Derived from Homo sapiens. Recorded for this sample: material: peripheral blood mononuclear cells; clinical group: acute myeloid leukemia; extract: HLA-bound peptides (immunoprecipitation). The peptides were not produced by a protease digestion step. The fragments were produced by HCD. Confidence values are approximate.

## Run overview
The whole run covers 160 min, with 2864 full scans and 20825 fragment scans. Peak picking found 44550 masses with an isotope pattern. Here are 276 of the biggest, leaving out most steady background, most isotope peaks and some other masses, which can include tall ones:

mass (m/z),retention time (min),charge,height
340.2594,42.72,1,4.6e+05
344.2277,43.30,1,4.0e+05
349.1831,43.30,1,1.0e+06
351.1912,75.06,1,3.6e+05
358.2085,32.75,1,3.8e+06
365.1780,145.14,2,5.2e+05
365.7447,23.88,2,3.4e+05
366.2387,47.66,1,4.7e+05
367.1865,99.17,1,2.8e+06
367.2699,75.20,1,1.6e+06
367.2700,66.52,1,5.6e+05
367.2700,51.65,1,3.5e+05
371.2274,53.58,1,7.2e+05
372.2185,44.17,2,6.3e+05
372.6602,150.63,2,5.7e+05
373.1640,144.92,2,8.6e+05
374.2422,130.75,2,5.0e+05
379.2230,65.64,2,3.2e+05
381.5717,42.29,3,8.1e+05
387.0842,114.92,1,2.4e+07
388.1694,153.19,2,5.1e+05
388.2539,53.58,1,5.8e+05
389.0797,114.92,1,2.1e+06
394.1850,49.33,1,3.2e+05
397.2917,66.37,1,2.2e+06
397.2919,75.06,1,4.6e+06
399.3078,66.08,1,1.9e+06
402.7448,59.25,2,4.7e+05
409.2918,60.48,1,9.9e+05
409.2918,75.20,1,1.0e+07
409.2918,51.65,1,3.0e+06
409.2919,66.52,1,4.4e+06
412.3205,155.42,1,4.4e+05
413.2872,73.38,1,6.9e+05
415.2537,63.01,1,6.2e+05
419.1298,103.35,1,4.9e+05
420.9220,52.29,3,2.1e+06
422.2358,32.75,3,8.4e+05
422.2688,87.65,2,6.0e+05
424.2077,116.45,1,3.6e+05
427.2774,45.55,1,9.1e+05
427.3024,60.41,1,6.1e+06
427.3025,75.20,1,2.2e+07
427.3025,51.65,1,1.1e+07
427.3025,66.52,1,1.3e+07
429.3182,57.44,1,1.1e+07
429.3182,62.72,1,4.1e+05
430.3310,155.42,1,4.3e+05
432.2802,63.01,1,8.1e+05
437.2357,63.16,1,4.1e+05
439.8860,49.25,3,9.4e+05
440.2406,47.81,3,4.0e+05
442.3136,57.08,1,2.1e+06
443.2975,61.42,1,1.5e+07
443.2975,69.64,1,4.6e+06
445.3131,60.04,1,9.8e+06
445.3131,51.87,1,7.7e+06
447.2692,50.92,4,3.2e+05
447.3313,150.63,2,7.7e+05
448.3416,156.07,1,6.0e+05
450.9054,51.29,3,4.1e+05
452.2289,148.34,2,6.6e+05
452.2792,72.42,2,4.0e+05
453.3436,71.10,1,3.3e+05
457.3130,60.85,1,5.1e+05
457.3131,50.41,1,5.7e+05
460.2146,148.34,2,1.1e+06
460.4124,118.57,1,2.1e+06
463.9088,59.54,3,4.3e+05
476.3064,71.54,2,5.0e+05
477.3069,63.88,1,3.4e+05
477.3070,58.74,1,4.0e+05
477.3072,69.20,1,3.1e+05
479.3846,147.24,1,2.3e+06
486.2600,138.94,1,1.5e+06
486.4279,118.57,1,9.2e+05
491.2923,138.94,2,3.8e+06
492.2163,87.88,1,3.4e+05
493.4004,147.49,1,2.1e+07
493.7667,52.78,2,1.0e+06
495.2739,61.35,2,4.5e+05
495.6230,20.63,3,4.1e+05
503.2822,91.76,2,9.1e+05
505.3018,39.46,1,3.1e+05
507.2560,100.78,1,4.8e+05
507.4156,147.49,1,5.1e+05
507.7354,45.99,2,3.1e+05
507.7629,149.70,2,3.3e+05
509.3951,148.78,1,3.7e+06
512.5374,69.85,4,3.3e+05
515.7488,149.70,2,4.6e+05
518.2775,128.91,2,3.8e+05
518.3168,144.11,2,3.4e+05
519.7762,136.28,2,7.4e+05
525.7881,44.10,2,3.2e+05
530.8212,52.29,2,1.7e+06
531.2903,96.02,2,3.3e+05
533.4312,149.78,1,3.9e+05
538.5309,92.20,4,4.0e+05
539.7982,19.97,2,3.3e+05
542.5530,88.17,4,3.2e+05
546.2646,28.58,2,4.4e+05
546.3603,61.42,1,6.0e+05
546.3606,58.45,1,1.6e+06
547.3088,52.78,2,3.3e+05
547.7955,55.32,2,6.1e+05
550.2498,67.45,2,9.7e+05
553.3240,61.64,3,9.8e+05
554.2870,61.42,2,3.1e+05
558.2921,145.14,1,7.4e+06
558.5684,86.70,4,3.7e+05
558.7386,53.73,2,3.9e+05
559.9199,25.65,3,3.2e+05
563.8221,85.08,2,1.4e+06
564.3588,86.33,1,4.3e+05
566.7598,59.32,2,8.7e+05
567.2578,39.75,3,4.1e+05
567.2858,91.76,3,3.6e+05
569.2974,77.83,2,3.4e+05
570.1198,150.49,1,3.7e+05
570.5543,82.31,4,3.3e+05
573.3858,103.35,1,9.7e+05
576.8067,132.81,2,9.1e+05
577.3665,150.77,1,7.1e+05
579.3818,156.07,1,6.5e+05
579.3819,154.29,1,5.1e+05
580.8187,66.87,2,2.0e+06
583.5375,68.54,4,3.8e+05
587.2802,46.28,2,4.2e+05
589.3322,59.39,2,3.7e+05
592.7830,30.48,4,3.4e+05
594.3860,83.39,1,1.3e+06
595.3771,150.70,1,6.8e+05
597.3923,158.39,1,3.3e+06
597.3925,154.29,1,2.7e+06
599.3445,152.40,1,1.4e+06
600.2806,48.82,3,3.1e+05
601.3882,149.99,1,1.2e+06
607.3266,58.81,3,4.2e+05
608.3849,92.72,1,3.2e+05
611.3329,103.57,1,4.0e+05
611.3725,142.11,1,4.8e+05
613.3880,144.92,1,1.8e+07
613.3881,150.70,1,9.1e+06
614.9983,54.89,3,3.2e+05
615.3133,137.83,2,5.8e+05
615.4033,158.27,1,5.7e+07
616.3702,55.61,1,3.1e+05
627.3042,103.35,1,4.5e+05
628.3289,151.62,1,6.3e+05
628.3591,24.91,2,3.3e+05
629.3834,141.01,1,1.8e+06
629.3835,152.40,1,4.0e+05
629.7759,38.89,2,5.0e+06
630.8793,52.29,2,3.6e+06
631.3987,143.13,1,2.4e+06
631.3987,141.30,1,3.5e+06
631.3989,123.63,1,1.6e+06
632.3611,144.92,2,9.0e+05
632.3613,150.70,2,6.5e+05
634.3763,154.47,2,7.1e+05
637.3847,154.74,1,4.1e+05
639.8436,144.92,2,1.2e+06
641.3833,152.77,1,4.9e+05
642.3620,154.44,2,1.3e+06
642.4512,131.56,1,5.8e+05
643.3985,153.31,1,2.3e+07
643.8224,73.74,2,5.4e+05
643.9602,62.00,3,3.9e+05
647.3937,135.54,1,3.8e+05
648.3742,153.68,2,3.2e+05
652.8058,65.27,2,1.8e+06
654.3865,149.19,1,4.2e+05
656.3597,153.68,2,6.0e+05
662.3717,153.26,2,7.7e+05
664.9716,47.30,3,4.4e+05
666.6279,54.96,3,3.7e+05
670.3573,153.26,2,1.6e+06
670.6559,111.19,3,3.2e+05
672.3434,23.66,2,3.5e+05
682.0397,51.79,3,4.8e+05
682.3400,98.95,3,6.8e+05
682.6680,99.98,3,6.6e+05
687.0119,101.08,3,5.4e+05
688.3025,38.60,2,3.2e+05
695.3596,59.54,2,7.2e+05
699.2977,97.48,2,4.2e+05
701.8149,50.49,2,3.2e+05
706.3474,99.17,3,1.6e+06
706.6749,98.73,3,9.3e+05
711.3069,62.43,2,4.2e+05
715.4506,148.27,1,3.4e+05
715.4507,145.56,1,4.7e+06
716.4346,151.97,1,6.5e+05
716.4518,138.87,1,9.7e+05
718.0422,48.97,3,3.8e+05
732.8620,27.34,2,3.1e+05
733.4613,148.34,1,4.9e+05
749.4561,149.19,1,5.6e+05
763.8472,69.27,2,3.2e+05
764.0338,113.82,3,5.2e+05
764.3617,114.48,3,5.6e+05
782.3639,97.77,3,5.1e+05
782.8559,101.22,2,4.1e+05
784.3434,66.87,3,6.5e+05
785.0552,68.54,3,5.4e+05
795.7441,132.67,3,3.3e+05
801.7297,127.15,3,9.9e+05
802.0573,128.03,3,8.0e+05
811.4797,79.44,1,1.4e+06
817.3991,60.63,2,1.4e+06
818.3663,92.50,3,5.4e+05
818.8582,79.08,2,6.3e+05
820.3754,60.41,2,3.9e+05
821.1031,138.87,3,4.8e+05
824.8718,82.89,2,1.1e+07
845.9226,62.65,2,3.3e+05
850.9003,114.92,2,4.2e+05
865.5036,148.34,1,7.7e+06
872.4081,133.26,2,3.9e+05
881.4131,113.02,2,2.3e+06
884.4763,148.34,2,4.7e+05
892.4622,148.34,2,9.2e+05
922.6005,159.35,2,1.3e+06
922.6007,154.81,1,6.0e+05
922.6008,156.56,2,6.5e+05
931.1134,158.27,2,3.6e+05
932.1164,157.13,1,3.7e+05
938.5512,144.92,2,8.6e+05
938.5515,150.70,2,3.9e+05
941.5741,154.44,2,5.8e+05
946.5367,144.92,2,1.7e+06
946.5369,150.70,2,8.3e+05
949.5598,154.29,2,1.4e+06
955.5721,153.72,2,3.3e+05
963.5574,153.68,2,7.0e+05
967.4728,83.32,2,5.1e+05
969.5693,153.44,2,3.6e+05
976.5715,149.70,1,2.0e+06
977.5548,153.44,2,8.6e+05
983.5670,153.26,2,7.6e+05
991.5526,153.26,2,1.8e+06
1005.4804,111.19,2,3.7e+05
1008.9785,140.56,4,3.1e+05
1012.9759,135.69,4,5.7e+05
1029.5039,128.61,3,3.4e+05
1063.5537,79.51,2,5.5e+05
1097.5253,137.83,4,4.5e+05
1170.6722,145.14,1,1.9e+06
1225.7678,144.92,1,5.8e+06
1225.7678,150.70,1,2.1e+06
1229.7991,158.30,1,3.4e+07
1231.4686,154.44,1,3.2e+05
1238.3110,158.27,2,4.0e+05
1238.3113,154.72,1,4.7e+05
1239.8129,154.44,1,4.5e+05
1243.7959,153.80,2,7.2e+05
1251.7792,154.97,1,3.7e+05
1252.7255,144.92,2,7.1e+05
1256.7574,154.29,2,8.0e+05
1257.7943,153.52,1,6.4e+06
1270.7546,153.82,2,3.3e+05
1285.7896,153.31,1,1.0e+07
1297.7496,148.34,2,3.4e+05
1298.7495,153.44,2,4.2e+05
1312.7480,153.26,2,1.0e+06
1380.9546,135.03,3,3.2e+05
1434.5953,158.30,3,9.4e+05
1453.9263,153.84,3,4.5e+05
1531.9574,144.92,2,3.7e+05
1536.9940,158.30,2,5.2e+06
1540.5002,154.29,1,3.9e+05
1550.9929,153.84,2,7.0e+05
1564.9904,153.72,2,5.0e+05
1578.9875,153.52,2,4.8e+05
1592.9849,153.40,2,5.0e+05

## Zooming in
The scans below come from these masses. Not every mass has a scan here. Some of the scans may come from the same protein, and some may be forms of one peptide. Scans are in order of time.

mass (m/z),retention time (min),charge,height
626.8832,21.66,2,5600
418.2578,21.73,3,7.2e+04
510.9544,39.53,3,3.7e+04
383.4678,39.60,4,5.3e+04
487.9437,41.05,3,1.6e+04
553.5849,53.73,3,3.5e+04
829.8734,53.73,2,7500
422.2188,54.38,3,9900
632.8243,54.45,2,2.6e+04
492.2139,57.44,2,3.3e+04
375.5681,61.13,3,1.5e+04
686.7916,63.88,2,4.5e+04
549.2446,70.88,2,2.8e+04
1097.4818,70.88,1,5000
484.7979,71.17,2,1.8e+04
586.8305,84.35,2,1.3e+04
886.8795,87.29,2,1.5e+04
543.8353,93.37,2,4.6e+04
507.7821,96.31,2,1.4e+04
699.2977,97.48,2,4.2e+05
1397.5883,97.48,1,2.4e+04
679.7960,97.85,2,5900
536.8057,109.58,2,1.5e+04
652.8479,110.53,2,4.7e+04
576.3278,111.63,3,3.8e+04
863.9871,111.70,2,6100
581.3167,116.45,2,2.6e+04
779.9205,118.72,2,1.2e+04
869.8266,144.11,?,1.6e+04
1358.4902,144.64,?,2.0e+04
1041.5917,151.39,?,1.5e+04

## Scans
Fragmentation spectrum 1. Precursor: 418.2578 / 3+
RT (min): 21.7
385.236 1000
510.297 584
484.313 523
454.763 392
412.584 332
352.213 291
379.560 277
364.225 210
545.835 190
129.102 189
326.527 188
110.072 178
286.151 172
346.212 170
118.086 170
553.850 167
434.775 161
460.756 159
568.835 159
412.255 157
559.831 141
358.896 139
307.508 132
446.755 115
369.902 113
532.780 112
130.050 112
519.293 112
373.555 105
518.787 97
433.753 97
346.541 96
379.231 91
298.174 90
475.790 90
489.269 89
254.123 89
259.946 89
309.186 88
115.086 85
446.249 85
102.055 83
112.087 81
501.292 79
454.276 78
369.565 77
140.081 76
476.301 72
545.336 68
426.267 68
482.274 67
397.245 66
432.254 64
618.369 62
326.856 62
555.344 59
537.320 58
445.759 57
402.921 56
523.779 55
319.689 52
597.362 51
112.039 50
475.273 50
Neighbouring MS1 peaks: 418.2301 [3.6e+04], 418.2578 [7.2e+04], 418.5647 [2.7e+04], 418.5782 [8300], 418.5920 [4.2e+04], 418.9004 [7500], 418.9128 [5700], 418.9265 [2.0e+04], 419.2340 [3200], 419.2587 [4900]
Match: [+42.0106]-SRPVRNRKVV
Reliability: 98%
From: Nuclear ubiquitous casein and cyclin-dependent kinase substrate 1 (NUCKS1, Q9H1E3)
Interpreted peaks: 510.297: b8-NH3^2; 484.313: y8^2; 454.763: b7^2; 412.584: precursor-NH3^3; 286.151: b2; 118.086: y1; 553.850: y9-NH3^2; 412.255: precursor-H2O^3; 559.831: b9-NH3^2; 130.050: b1; 446.249: b7-NH3^2; 102.055: a1; 112.087: immonium R-NH3; 454.276: a4; 482.274: b4; 555.344: int. RNRK; 445.759: b7-H2O^2; 319.689: b5^2

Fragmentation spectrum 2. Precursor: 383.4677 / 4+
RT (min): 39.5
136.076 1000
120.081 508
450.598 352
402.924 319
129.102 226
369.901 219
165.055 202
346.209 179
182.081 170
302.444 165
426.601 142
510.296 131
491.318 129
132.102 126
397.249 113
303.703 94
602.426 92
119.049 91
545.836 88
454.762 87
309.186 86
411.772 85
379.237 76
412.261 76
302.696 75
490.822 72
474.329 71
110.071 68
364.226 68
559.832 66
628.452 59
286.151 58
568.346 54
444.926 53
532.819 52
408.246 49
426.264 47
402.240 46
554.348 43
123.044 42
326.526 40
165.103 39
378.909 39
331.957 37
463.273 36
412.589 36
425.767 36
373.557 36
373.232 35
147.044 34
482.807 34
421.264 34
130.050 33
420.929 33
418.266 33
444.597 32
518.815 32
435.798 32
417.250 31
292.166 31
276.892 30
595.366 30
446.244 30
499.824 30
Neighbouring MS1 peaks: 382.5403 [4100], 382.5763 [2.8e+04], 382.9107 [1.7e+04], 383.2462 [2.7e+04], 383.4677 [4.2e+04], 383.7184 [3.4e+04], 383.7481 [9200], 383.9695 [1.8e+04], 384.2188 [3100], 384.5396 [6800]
Compared with scan 1, the neutral mass is about 278.09 Da heavier. Recurring here: that scan's b1, b2 and b7^2.
Match: [+42.0106]-SRPVRNRKVVDY
Reliability: 98%
From: Nuclear ubiquitous casein and cyclin-dependent kinase substrate 1 (NUCKS1, Q9H1E3)
Interpreted peaks: 136.076: immonium Y; 450.598: b11^3; 346.209: b8^3; 182.081: y1; 510.296: b8-NH3^2; 454.762: b7^2; 559.832: b9-NH3^2; 286.151: b2; 568.346: b9^2; 130.050: b1; 518.815: b8^2

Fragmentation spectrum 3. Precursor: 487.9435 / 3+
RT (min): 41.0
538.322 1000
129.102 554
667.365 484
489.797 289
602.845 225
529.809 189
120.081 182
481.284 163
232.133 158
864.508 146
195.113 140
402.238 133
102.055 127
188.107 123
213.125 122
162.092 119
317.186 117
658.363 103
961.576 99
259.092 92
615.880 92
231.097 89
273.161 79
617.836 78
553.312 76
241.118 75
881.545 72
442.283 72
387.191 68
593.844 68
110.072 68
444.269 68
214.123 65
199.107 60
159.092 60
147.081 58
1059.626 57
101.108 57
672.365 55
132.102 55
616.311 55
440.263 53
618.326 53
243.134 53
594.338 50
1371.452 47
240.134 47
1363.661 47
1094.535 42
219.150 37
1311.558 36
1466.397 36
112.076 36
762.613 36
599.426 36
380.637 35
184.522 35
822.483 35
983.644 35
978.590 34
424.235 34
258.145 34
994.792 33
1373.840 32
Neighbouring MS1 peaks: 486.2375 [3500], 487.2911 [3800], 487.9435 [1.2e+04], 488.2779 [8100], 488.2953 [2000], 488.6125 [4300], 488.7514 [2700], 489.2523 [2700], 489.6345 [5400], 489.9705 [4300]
Match: KEEPPPSRVPRAV
Reliability: 99%
From: Arf-GAP with Rho-GAP domain, ANK repeat and PH domain-containing protein 1 (ARAP1, Q96P48)
Interpreted peaks: 538.322: y10^2; 667.365: y12^2; 489.797: y9^2; 602.845: y11^2; 529.809: y10-NH3^2; 481.284: y9-NH3^2; 864.508: y8-NH3; 195.113: int. PP; 102.055: immonium E; 213.125: y4-NH3^2; 658.363: y12-H2O^2; 961.576: y9-NH3; 259.092: int. EE; 231.097: int. EE-CO; 241.118: b2-NH3; 881.545: y8; 442.283: y4; 387.191: b3; 593.844: y11-H2O^2; 101.108: a1; 440.263: int. PSRV; 594.338: y11-NH3^2; 240.134: b2-H2O; 978.590: y9; 258.145: b2

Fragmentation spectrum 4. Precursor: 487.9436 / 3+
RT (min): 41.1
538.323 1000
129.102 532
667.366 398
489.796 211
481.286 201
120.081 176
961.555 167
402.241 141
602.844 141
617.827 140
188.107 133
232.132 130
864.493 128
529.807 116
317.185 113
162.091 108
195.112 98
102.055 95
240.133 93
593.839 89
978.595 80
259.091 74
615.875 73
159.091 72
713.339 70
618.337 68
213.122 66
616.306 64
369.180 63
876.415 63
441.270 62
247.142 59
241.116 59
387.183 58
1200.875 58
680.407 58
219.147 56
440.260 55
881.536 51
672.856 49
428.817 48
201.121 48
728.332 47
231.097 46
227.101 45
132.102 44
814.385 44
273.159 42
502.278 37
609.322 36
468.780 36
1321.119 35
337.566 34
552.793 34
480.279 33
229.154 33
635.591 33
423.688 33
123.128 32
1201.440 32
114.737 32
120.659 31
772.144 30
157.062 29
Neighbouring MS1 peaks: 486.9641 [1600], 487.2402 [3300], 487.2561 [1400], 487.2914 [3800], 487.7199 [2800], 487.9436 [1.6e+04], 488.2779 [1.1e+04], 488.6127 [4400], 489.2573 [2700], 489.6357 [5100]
The same precursor as scan 3 and at about the same time. The peaks in common include that scan's y8, y9^2, y10^2, y11^2 and y12^2.
Match: KEEPPPSRVPRAV
Reliability: 90%
From: Arf-GAP with Rho-GAP domain, ANK repeat and PH domain-containing protein 1 (ARAP1, Q96P48)
Interpreted peaks: 538.323: y10^2; 667.366: y12^2; 489.796: y9^2; 481.286: y9-NH3^2; 961.555: y9-NH3; 602.844: y11^2; 529.807: y10-NH3^2; 195.112: int. PP; 102.055: immonium E; 240.133: b2-H2O; 593.839: y11-H2O^2; 259.091: int. EE; 369.180: b3-H2O; 441.270: y8^2; 241.116: b2-NH3; 440.260: int. PSRV; 881.536: y8; 231.097: int. EE-CO; 227.101: int. EP

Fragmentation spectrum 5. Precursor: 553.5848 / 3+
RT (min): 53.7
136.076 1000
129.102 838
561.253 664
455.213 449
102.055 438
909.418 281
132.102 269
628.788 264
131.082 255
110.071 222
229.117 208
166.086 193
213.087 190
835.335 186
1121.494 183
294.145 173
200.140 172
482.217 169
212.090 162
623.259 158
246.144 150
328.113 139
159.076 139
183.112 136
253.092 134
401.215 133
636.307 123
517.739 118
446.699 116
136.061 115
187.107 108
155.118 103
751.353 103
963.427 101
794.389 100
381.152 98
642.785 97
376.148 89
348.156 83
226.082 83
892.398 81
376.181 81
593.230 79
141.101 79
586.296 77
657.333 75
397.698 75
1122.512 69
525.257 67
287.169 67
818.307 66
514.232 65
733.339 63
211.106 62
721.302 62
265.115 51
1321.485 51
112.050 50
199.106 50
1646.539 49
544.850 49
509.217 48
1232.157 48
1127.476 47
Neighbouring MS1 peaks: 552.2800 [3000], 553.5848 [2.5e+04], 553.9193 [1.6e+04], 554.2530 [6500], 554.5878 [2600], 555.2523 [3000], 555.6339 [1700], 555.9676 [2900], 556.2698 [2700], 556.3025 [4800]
Match: SAKNQGAHDPDYENI
Reliability: 99%
From: Mast cell-expressed membrane protein 1 (MCEMP1, Q8IX19)
Interpreted peaks: 136.076: immonium Y; 561.253: b11^2; 455.213: b9^2; 102.055: immonium E; 909.418: b9; 132.102: y1; 131.082: a2; 110.071: immonium H; 229.117: y2-NH3; 213.087: int. DP; 1121.494: b11; 200.140: int. AK; 246.144: y2; 328.113: int. DPD; 159.076: b2; 253.092: int. HD; 401.215: b4; 446.699: b9-NH3^2; 794.389: b8; 381.152: int. GAHD; 642.785: b12^2; 376.148: int. PDY; 892.398: b9-NH3; 586.296: b6; 657.333: b7; 397.698: b8^2; 287.169: b3

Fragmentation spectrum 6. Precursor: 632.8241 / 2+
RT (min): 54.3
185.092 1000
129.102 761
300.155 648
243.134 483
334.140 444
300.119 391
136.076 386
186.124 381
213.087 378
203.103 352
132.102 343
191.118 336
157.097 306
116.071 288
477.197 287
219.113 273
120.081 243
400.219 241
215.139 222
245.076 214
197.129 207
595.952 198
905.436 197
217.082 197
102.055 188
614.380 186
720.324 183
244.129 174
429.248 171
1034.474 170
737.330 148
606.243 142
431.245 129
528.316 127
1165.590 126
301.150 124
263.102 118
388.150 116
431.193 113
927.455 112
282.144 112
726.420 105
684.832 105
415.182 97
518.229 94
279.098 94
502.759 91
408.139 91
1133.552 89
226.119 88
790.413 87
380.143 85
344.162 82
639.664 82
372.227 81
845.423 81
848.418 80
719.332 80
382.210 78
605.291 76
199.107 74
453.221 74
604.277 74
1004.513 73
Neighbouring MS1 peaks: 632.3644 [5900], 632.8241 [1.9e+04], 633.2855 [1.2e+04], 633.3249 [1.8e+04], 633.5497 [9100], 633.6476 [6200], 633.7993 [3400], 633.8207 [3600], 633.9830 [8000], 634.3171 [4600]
Match: VGKDKPTYDEI
Reliability: 99%
From: EH domain-containing protein 1 (EHD1, Q9H4M9)
Interpreted peaks: 129.102: a2; 243.134: y2-H2O; 136.076: immonium Y; 132.102: y1; 157.097: b2; 477.197: int. PTYD; 400.219: b4; 102.055: immonium E; 429.248: int. GKDK; 737.330: y6; 606.243: int. PTYDE; 528.316: b5; 1165.590: y10; 301.150: int. GKD; 726.420: b7; 502.759: b9^2; 408.139: int. YDE; 1133.552: b10; 372.227: a4; 848.418: y7-NH3; 719.332: y6-H2O; 382.210: b4-H2O; 1004.513: b9

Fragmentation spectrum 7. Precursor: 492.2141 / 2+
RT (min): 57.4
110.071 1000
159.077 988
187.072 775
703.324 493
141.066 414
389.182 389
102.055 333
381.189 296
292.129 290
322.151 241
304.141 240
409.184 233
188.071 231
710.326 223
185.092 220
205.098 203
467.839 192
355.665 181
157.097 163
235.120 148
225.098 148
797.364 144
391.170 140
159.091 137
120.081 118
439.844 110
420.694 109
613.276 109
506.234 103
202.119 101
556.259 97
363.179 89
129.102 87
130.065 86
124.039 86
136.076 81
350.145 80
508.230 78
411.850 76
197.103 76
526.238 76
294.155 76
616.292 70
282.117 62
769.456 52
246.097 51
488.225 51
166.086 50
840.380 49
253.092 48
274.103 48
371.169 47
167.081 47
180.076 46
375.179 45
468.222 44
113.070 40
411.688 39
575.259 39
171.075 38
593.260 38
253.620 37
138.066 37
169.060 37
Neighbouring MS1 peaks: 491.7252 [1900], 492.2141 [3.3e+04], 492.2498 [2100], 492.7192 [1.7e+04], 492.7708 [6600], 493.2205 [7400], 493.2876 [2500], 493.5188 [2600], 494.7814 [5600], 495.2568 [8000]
Match: GESPSHPSW
Reliability: 99%
From: Uncharacterized protein KIAA0513 (KIAA0513, O60268)
Interpreted peaks: 110.071: immonium H; 159.077: a2; 187.072: b2; 389.182: y3; 102.055: immonium E; 292.129: y2; 322.151: int. PSH; 304.141: int. PSH-H2O; 409.184: int. SPSH; 710.326: y6; 185.092: int. SP; 205.098: y1; 355.665: y6^2; 157.097: int. SP-CO; 235.120: int. HP; 225.098: int. SH; 797.364: y7; 159.091: immonium W; 613.276: y5; 506.234: int. PSHPS; 508.230: y4-H2O; 197.103: int. SH-CO; 526.238: y4; 274.103: b3; 371.169: y3-H2O; 167.081: int. SP-H2O; 169.060: b2-H2O

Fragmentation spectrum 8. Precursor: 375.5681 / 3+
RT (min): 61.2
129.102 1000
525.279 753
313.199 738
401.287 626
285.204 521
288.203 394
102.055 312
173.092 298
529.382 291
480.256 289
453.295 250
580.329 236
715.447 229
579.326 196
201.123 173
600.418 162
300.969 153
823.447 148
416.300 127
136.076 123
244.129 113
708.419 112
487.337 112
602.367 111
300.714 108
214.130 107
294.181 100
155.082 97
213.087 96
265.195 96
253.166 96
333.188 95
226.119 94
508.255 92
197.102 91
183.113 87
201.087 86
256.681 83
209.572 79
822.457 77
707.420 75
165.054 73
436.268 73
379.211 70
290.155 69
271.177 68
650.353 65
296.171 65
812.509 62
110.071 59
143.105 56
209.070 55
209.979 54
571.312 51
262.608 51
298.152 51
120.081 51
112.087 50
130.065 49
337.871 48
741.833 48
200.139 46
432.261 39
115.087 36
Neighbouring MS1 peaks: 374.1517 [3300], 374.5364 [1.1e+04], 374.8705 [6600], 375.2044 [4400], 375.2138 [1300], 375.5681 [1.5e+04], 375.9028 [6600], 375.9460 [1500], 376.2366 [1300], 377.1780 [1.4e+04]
Match: RGVPDAKIRI
Reliability: 99%
From: Large ribosomal subunit protein uL16 (RPL10, P27635) (or a close relative)
Interpreted peaks: 525.279: b5; 313.199: b3; 401.287: y3; 285.204: a3; 288.203: y2; 529.382: y4; 715.447: y6; 600.418: y5; 300.714: y5^2; 214.130: b2; 213.087: int. PD; 265.195: y4^2; 508.255: b5-NH3; 197.102: b2-NH3; 256.681: y4-NH3^2; 271.177: y2-NH3; 296.171: b3-NH3; 112.087: immonium R-NH3; 200.139: int. AK
Looks chimeric with: AEVDKVTGRF/3 at m/z 374.54, with 201.087: b2; 379.211: y3; 480.256: y4; 579.326: y5; 707.420: y6

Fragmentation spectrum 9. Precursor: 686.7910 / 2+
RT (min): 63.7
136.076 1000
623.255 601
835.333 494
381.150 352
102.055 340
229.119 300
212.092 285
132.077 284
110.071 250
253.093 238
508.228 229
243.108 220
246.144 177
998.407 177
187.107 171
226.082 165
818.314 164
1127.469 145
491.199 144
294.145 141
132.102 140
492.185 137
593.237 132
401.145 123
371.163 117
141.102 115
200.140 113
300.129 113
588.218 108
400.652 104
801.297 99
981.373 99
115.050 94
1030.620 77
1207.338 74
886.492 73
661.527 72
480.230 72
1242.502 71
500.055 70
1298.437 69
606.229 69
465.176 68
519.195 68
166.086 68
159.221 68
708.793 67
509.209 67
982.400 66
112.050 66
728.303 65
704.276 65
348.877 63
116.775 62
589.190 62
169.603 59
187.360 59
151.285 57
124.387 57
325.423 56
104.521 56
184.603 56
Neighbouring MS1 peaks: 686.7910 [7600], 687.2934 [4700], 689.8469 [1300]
Relative to scan 5, the neutral mass is about 286.17 Da lighter. Recurring here: that scan's y1 and y2. Shifted by that mass: that scan's b6 to 300.129 (b3 here), b7 to 371.163 (b4 here), b8 to 508.228 (b5 here), b9 to 623.255 (b6 here), b11 to 835.333 (b8 here).
Match: NQGAHDPDYENI
Reliability: 99%
From: Mast cell-expressed membrane protein 1 (MCEMP1, Q8IX19)
Interpreted peaks: 136.076: immonium Y; 623.255: b6; 835.333: b8; 381.150: int. GAHD; 102.055: immonium E; 229.119: y2-NH3; 110.071: immonium H; 253.093: int. HD; 508.228: b5; 243.108: b2; 246.144: y2; 998.407: b9; 226.082: b2-NH3; 818.314: b8-NH3; 491.199: b5-NH3; 132.102: y1; 371.163: b4; 300.129: b3; 981.373: b9-NH3; 480.230: a5; 606.229: b6-NH3; 465.176: int. HDPD

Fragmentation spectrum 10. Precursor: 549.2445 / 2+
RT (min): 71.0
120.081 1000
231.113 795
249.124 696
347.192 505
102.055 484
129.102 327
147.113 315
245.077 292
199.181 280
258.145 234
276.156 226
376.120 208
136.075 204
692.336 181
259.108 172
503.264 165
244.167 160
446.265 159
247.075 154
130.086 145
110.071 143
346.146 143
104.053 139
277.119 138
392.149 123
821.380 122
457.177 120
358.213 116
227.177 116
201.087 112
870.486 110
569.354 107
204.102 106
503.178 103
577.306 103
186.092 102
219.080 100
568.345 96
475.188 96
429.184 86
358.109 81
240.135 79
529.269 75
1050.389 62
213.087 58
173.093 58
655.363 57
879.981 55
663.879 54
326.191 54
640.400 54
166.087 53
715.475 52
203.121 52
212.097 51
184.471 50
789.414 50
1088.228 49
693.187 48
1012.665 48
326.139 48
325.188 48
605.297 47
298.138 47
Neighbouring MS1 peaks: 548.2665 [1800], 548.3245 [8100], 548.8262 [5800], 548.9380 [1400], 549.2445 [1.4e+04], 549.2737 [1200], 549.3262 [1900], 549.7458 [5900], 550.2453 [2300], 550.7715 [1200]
Match: EFEDMVAEK
Reliability: 99%
From: Large ribosomal subunit protein uL16 (RPL10, P27635)
Interpreted peaks: 120.081: immonium F; 249.124: a2; 347.192: y3; 102.055: a1; 129.102: y1-H2O; 147.113: y1; 245.077: int. ED; 258.145: y2-H2O; 276.156: y2; 376.120: int. EDM; 692.336: y6; 259.108: b2-H2O; 446.265: y4; 247.075: int. DM; 130.086: y1-NH3; 346.146: int. DMV; 104.053: immonium M; 277.119: b2; 392.149: int. FED; 821.380: y7; 201.087: int. AE; 503.178: b4-H2O; 577.306: y5; 219.080: int. DM-CO; 475.188: int. EDMV; 358.109: int. EDM-H2O; 173.093: int. AE-CO

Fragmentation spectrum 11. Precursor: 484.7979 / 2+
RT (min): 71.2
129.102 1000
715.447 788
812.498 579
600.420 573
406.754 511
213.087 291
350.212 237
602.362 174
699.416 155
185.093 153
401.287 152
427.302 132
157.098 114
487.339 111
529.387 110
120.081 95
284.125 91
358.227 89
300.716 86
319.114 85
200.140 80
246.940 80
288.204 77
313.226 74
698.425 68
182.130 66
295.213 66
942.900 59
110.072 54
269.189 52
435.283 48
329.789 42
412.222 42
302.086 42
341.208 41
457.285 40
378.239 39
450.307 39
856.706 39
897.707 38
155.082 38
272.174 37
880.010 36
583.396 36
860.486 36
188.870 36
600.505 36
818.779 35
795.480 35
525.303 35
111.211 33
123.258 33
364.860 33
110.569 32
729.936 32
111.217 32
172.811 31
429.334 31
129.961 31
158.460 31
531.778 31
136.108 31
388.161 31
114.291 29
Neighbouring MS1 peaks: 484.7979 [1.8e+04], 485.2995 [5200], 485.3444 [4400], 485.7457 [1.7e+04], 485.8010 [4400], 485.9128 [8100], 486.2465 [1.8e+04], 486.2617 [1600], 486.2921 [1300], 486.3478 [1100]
Against scan 8, this peptide measures about 156.10 Da lighter. Recurring here: scan 8's y2, y3, y4, y5, y5^2 and y6. Shifted by that mass: that scan's b3 to 157.098 (b2 here).
Match: GVPDAKIRI
Reliability: 99%
From: Large ribosomal subunit protein uL16 (RPL10, P27635) (or a close relative)
Interpreted peaks: 129.102: a2; 715.447: y6; 812.498: y7; 600.420: y5; 406.754: y7^2; 213.087: int. PD; 185.093: int. PD-CO; 401.287: y3; 157.098: b2; 529.387: y4; 284.125: int. PDA; 358.227: y6^2; 300.716: y5^2; 200.140: int. AK; 288.204: y2; 313.226: int. AKI; 698.425: y6-NH3; 412.222: int. PDAK; 583.396: y5-NH3; 795.480: y7-NH3; 525.303: int. PDAKI

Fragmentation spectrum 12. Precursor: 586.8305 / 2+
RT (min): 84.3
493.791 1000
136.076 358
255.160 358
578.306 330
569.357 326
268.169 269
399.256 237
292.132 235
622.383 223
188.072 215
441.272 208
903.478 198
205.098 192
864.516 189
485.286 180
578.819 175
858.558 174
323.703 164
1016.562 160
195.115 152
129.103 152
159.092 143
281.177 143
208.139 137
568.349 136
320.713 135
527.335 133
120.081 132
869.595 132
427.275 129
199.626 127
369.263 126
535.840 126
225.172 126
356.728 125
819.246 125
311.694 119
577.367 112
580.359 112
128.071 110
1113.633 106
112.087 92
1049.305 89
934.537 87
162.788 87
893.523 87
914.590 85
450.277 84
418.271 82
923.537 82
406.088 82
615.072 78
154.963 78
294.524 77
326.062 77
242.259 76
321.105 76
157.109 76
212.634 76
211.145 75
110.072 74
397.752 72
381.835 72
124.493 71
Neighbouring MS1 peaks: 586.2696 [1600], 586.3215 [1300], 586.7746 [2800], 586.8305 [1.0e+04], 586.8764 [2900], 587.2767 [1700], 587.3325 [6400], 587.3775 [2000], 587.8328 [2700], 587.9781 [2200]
Match: RLVNRIESW
Reliability: 99%
From: (E3-independent) E2 ubiquitin-conjugating enzyme (UBE2O, Q9C0C9)
Interpreted peaks: 292.132: y2; 622.383: b5-NH3; 441.272: b7^2; 903.478: y7; 205.098: y1; 864.516: b7-NH3; 1016.562: y8; 159.092: immonium W; 369.263: b3; 311.694: b5-NH3^2; 112.087: immonium R-NH3

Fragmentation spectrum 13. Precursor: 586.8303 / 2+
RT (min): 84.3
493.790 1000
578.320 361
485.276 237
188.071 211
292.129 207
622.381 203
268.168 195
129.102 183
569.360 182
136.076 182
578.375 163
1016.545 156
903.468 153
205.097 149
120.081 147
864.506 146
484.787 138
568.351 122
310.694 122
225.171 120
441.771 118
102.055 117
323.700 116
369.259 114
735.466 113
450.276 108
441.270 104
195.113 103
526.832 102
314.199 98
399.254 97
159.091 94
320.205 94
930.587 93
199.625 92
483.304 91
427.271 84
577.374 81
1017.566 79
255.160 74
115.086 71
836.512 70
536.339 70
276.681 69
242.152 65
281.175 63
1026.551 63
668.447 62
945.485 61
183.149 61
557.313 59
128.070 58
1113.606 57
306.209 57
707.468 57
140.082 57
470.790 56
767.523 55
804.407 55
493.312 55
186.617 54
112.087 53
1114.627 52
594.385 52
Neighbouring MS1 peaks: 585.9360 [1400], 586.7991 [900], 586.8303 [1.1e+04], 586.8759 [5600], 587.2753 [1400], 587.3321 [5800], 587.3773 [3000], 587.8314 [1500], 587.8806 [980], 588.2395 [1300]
The same precursor as scan 12 and at about the same time. Shared peaks include that scan's b3, b7^2, y1, y2, y7 and y8.
Match: RLVNRIESW
Reliability: 99%
From: (E3-independent) E2 ubiquitin-conjugating enzyme (UBE2O, Q9C0C9)
Interpreted peaks: 578.320: precursor-NH3^2; 292.129: y2; 622.381: b5-NH3; 1016.545: y8; 903.468: y7; 205.097: y1; 864.506: b7-NH3; 484.787: b8^2; 102.055: immonium E; 369.259: b3; 735.466: b6-NH3; 441.270: b7^2; 159.091: immonium W; 320.205: b5^2; 483.304: b4; 242.152: b4^2; 804.407: y6; 112.087: immonium R-NH3

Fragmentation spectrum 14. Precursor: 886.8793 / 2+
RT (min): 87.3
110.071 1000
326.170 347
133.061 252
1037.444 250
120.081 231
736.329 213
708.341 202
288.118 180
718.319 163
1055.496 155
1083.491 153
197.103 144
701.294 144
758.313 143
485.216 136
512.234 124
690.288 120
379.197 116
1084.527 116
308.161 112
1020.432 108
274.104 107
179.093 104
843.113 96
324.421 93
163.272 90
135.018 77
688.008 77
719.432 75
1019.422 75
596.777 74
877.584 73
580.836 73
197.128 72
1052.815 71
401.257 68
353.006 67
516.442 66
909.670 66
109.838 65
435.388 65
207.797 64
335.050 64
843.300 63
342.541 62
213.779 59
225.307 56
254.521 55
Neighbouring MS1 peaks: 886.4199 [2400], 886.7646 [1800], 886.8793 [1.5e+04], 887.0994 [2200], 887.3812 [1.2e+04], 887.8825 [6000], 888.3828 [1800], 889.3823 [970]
Match: [-17.0265]-QLTADSHPSYHTDGFN
Reliability: 90%
From: DnaJ homolog subfamily C member 5 (DNAJC5, Q9H3Z4)
Interpreted peaks: 110.071: immonium H; 326.170: b3; 133.061: y1; 1037.444: y9; 120.081: immonium F; 736.329: b7; 288.118: int. TAD; 718.319: b7-H2O; 1083.491: b10; 701.294: int. PSYHTD; 485.216: int. HPSY; 512.234: b5; 690.288: y6; 379.197: b4-H2O; 308.161: b3-H2O; 274.104: int. ADS; 1019.422: y9-H2O; 197.128: a2

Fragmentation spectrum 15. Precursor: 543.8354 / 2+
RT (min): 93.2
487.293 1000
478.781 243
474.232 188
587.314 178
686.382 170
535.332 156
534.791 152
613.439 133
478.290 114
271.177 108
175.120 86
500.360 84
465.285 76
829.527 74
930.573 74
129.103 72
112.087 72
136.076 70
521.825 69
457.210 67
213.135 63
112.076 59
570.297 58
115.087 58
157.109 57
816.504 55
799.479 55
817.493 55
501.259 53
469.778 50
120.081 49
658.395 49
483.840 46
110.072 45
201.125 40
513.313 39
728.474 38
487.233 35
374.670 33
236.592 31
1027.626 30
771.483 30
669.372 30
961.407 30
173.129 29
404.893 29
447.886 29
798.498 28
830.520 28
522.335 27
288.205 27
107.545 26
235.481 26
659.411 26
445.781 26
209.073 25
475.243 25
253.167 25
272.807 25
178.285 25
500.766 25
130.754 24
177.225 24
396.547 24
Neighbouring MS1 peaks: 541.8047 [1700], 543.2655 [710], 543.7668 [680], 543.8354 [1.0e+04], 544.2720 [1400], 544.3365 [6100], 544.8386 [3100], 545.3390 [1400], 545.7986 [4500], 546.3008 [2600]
Match: RTTDIVIRI
Reliability: 99%
From: (E3-independent) E2 ubiquitin-conjugating enzyme (UBE2O, Q9C0C9)
Interpreted peaks: 474.232: b4; 587.314: b5; 686.382: b6; 535.332: precursor-NH3^2; 613.439: y5; 478.290: b8^2; 271.177: y2-NH3; 500.360: y4; 829.527: y7; 930.573: y8; 112.087: immonium R-NH3; 457.210: b4-NH3; 570.297: b5-NH3; 799.479: b7; 469.778: b8-NH3^2; 658.395: a6; 728.474: y6; 669.372: b6-NH3; 288.205: y2

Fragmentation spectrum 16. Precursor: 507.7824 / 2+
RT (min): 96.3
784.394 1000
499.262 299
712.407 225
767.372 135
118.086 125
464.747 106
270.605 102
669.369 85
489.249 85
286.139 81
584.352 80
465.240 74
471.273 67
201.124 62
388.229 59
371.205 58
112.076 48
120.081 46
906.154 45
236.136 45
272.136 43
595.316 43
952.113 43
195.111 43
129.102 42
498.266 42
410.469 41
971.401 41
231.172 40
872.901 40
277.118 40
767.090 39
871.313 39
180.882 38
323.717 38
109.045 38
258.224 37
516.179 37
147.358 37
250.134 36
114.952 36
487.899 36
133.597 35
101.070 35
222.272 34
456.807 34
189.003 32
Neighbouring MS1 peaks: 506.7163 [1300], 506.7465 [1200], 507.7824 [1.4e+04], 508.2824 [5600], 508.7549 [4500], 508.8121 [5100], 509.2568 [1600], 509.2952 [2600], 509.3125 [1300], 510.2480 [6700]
Match: RDVQIGDIV
Reliability: 99%
From: Small ribosomal subunit protein uS17 (RPS11, P62280)
Interpreted peaks: 784.394: b7; 499.262: b4; 767.372: b7-NH3; 118.086: y1; 669.369: b6; 286.139: int. IGD; 371.205: b3; 272.136: b2; 595.316: b5-NH3; 231.172: y2; 250.134: b4^2; 101.070: immonium Q

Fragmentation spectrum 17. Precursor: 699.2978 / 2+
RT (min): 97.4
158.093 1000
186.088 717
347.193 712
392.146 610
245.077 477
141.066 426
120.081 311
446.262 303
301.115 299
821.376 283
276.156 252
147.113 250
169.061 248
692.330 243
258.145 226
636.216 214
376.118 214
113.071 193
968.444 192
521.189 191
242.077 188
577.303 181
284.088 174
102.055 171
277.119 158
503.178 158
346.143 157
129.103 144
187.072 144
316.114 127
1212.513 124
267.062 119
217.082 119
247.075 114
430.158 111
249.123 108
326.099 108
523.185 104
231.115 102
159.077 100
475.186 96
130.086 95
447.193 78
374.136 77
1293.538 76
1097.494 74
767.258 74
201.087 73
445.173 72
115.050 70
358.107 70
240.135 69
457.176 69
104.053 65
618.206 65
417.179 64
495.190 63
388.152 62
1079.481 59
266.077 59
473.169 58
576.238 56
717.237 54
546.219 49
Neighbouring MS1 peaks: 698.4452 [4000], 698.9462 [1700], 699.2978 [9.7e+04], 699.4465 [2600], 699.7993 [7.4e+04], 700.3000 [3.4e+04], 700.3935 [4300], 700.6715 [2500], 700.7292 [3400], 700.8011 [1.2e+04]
Against scan 10, the neutral mass is about 300.11 Da heavier. The peaks in common include that scan's y1, y2, y3, y4, y5, y6 and y7.
Match: NADEFEDMVAEK
Reliability: 99%
From: Large ribosomal subunit protein uL16 (RPL10, P27635)
Interpreted peaks: 158.093: a2; 186.088: b2; 347.193: y3; 392.146: int. DEF; 245.077: int. DE; 120.081: immonium F; 446.262: y4; 301.115: b3; 821.376: y7; 276.156: y2; 147.113: y1; 169.061: b2-NH3; 692.330: y6; 258.145: y2-H2O; 376.118: int. EDM; 968.444: y8; 521.189: int. DEFE; 577.303: y5; 284.088: b3-NH3; 102.055: immonium E; 277.119: int. EF; 346.143: int. DMV; 129.103: y1-H2O; 187.072: int. AD; 316.114: int. ADE; 1212.513: y10; 217.082: int. DE-CO; 247.075: int. DM; 430.158: b4; 249.123: int. EF-CO; 523.185: int. FEDM; 231.115: int. MV; 159.077: int. AD-CO; 475.186: int. EDMV; 130.086: y1-NH3; 374.136: int. DEF-H2O; 1097.494: y9; 201.087: int. AE; 358.107: int. EDM-H2O; 104.053: immonium M; 417.179: int. DMVA; 1079.481: y9-H2O

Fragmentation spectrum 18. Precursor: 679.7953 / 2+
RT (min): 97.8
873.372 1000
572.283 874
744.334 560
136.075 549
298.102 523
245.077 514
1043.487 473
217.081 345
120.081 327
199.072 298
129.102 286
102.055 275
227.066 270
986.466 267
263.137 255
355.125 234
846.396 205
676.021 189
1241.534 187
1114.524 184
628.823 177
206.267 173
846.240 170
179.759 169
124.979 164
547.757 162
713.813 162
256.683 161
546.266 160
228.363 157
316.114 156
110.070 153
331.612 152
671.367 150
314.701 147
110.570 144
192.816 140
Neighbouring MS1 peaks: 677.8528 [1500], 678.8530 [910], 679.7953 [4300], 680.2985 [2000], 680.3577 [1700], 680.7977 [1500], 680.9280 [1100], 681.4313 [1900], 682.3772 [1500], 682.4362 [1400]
Match: EDAGLEGDFRSY
Reliability: 99%
From: Tyrosine-protein kinase Fgr (FGR, P09769)
Interpreted peaks: 873.372: y7; 572.283: y4; 744.334: y6; 136.075: immonium Y; 298.102: b3-H2O; 245.077: b2; 1043.487: y9; 217.081: a2; 120.081: immonium F; 102.055: a1; 227.066: b2-H2O; 986.466: y8; 355.125: b4-H2O; 1114.524: y10; 316.114: b3

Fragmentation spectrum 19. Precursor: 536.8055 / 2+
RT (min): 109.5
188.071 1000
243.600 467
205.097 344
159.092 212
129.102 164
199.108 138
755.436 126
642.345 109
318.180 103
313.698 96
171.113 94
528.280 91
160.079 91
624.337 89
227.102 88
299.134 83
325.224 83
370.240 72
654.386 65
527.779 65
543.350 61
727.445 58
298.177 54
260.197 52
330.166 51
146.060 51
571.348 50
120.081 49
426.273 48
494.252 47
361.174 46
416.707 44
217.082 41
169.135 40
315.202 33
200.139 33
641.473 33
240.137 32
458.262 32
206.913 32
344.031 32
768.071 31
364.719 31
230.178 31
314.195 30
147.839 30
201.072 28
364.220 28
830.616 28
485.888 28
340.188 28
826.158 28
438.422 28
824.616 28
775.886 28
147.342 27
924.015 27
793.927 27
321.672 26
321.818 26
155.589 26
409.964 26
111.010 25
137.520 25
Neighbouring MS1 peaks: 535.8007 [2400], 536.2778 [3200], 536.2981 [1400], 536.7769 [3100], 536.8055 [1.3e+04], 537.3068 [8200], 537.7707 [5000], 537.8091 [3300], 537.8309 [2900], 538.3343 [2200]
Match: TPVKSELLW
Reliability: 99%
From: Zinc finger protein 830 (ZNF830, Q96NB3)
Interpreted peaks: 205.097: y1; 159.092: immonium W; 199.108: b2; 755.436: b7; 642.345: b6; 318.180: y2; 171.113: a2; 624.337: b6-H2O; 325.224: int. PVK; 654.386: int. PVKSEL; 298.177: b3; 330.166: int. SEL; 426.273: b4; 315.202: int. VKS; 458.262: int. KSEL; 321.672: b6^2

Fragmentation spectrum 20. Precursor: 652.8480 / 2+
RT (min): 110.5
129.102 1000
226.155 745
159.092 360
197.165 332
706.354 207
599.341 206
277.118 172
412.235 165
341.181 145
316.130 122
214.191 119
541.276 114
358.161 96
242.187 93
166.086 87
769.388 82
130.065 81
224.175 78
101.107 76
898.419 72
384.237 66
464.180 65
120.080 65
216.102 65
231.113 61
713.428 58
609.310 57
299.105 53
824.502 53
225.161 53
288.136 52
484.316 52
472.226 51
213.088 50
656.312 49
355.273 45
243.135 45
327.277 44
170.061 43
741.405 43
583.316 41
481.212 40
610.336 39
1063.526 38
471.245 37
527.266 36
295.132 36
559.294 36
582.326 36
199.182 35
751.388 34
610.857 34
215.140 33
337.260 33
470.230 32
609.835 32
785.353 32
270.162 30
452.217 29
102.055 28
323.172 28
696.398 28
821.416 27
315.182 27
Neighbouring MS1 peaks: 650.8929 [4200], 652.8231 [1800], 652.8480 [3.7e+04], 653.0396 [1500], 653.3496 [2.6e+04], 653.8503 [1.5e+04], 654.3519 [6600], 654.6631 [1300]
Match: KILEDPKWEF
Reliability: 99%
From: Proto-oncogene tyrosine-protein kinase receptor Ret (RET, P07949)
Interpreted peaks: 159.092: immonium W; 706.354: y5; 599.341: b5; 277.118: y2-H2O; 412.235: int. PKW; 214.191: a2; 358.161: int. LED; 242.187: b2; 166.086: y1; 224.175: b2-H2O; 101.107: a1; 120.080: immonium F; 609.310: y4; 824.502: b7; 225.161: b2-NH3; 484.316: b4; 355.273: b3; 327.277: a3; 481.212: y3; 1063.526: y8; 471.245: int. ILED; 527.266: int. DPKW; 295.132: y2; 582.326: b5-NH3; 337.260: b3-H2O; 470.230: int. EDPK; 102.055: immonium E; 696.398: b6

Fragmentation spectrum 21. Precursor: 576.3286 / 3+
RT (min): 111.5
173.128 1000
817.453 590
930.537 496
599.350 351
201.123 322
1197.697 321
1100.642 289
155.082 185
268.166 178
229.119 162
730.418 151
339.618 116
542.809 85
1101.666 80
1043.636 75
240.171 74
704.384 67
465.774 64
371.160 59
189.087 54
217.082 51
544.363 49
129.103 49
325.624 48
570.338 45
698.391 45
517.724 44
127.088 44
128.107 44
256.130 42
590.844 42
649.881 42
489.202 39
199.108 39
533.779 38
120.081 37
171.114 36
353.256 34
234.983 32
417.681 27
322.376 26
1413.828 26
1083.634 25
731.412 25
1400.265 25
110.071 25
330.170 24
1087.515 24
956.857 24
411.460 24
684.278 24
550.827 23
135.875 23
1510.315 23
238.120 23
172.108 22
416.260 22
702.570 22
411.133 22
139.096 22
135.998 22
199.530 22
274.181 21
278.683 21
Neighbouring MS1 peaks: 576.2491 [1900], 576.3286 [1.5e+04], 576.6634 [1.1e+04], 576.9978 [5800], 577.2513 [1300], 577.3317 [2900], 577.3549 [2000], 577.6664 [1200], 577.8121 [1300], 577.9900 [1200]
Match: SIIDTPGILSGEKQRI
Reliability: 99%
From: EH domain-containing protein 1 (EHD1, Q9H4M9)
Interpreted peaks: 173.128: a2; 817.453: y7; 930.537: y8; 599.350: y11^2; 201.123: b2; 1197.697: y11; 1100.642: y10; 155.082: int. PG; 268.166: int. PGI; 229.119: int. ID; 730.418: y6; 1043.636: y9; 465.774: y8^2; 189.087: int. DT-CO; 217.082: int. DT; 544.363: y4; 698.391: y13-H2O^2; 127.088: int. PG-CO; 256.130: int. TPG; 590.844: y11-NH3^2; 649.881: y12^2; 199.108: int. TP; 171.114: int. GI; 1083.634: y10-NH3; 550.827: y10^2; 238.120: int. TPG-H2O; 416.260: y3

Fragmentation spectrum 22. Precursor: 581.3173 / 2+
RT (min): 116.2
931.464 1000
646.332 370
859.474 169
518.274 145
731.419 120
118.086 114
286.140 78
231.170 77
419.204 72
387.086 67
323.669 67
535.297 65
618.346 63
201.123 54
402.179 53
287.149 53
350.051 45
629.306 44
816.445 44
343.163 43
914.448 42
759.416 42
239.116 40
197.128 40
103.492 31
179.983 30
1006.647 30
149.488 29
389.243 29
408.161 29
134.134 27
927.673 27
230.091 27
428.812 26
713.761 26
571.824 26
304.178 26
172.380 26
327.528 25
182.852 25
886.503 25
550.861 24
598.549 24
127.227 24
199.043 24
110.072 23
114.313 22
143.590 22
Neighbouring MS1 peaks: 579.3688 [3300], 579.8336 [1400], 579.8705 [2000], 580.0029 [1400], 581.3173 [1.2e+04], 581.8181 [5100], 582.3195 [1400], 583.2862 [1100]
Against scan 16, the neutral mass is about 147.07 Da heavier. Recurring here: scan 16's y1 and y2. Shifted by that mass, divided by the ion's charge: scan 16's b2 to 419.204 (b3 here), b3 to 518.274 (b4 here), b4 to 646.332 (b5 here), b4^2 to 323.669 (b5^2 here), b7 to 931.464 (b8 here).
Match: FRDVQIGDIV
Reliability: 99%
From: Small ribosomal subunit protein uS17 (RPS11, P62280)
Interpreted peaks: 931.464: b8; 646.332: b5; 518.274: b4; 731.419: a6; 118.086: y1; 286.140: int. IGD; 231.170: y2; 419.204: b3; 323.669: b5^2; 402.179: b3-NH3; 287.149: b2-NH3; 629.306: b5-NH3; 343.163: int. DVQ; 759.416: b6; 304.178: b2

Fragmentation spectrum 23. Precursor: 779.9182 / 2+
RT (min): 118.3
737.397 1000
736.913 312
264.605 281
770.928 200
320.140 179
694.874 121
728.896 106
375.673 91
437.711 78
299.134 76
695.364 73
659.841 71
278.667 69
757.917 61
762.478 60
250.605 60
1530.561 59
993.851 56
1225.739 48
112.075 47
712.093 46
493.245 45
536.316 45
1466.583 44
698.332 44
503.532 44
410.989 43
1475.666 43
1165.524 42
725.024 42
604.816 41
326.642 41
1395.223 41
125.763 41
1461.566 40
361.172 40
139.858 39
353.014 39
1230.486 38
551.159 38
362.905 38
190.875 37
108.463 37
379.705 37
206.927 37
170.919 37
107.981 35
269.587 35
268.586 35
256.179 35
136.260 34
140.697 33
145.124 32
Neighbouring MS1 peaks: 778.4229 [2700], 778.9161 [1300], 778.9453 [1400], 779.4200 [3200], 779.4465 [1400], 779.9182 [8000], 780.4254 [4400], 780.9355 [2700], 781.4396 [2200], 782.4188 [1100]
Match: unknown

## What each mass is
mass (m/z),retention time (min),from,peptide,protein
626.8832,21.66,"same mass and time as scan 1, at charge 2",[+42.0106]-SRPVRNRKVV,NUCKS1
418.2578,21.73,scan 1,[+42.0106]-SRPVRNRKVV,NUCKS1
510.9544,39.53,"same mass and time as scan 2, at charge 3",[+42.0106]-SRPVRNRKVVDY,NUCKS1
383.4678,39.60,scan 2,[+42.0106]-SRPVRNRKVVDY,NUCKS1
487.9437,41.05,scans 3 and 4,KEEPPPSRVPRAV,ARAP1
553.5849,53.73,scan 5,SAKNQGAHDPDYENI,MCEMP1
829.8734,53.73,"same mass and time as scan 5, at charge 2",SAKNQGAHDPDYENI,MCEMP1
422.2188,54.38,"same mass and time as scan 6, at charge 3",VGKDKPTYDEI,EHD1
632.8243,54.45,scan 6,VGKDKPTYDEI,EHD1
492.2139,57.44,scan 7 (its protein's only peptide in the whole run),GESPSHPSW,KIAA0513 (rests on one peptide)
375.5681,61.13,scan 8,RGVPDAKIRI,RPL10 (or a close relative)
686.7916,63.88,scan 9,NQGAHDPDYENI,MCEMP1
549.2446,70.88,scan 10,EFEDMVAEK,RPL10
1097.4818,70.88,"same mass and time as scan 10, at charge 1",EFEDMVAEK,RPL10
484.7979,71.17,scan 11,GVPDAKIRI,RPL10 (or a close relative)
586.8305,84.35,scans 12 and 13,RLVNRIESW,UBE2O
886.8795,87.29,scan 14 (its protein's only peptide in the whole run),[-17.0265]-QLTADSHPSYHTDGFN,DNAJC5 (rests on one peptide)
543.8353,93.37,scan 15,RTTDIVIRI,UBE2O
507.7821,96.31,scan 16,RDVQIGDIV,RPS11
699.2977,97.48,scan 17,NADEFEDMVAEK,RPL10
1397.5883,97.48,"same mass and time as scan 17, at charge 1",NADEFEDMVAEK,RPL10
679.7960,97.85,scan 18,EDAGLEGDFRSY,FGR
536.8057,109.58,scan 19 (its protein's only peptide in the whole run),TPVKSELLW,ZNF830 (rests on one peptide)
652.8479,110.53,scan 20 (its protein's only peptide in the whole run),KILEDPKWEF,RET (rests on one peptide)
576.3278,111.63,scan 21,SIIDTPGILSGEKQRI,EHD1
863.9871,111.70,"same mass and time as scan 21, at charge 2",SIIDTPGILSGEKQRI,EHD1
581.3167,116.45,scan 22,FRDVQIGDIV,RPS11
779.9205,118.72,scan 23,no label,-
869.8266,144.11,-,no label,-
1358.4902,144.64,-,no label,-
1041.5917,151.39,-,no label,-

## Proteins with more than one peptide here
- Scans 1 and 2: 2 peptides of Nuclear ubiquitous casein and cyclin-dependent kinase substrate 1 (NUCKS1, Q9H1E3). These scans cover residues 2-13 of its 243 residues.
- Scans 5 and 9: 2 peptides of Mast cell-expressed membrane protein 1 (MCEMP1, Q8IX19). These scans cover residues 27-41 of its 187 residues.
- Scans 6 and 21: 2 peptides of EH domain-containing protein 1 (EHD1, Q9H4M9). These scans cover residues 150-165 and 441-451 of its 534 residues.
- Scans 8, 10, 11 and 17: 4 peptides of Large ribosomal subunit protein uL16 (RPL10, P27635). These scans cover residues 24-33 and 177-188 of its 214 residues. 2 of the peptides could also come from a close relative.
- Scans 12, 13 and 15: 2 peptides of (E3-independent) E2 ubiquitin-conjugating enzyme (UBE2O, Q9C0C9). These scans cover residues 654-662 and 1137-1145 of its 1292 residues.
- Scans 16 and 22: 2 peptides of Small ribosomal subunit protein uS17 (RPS11, P62280). These scans cover residues 117-126 of its 158 residues.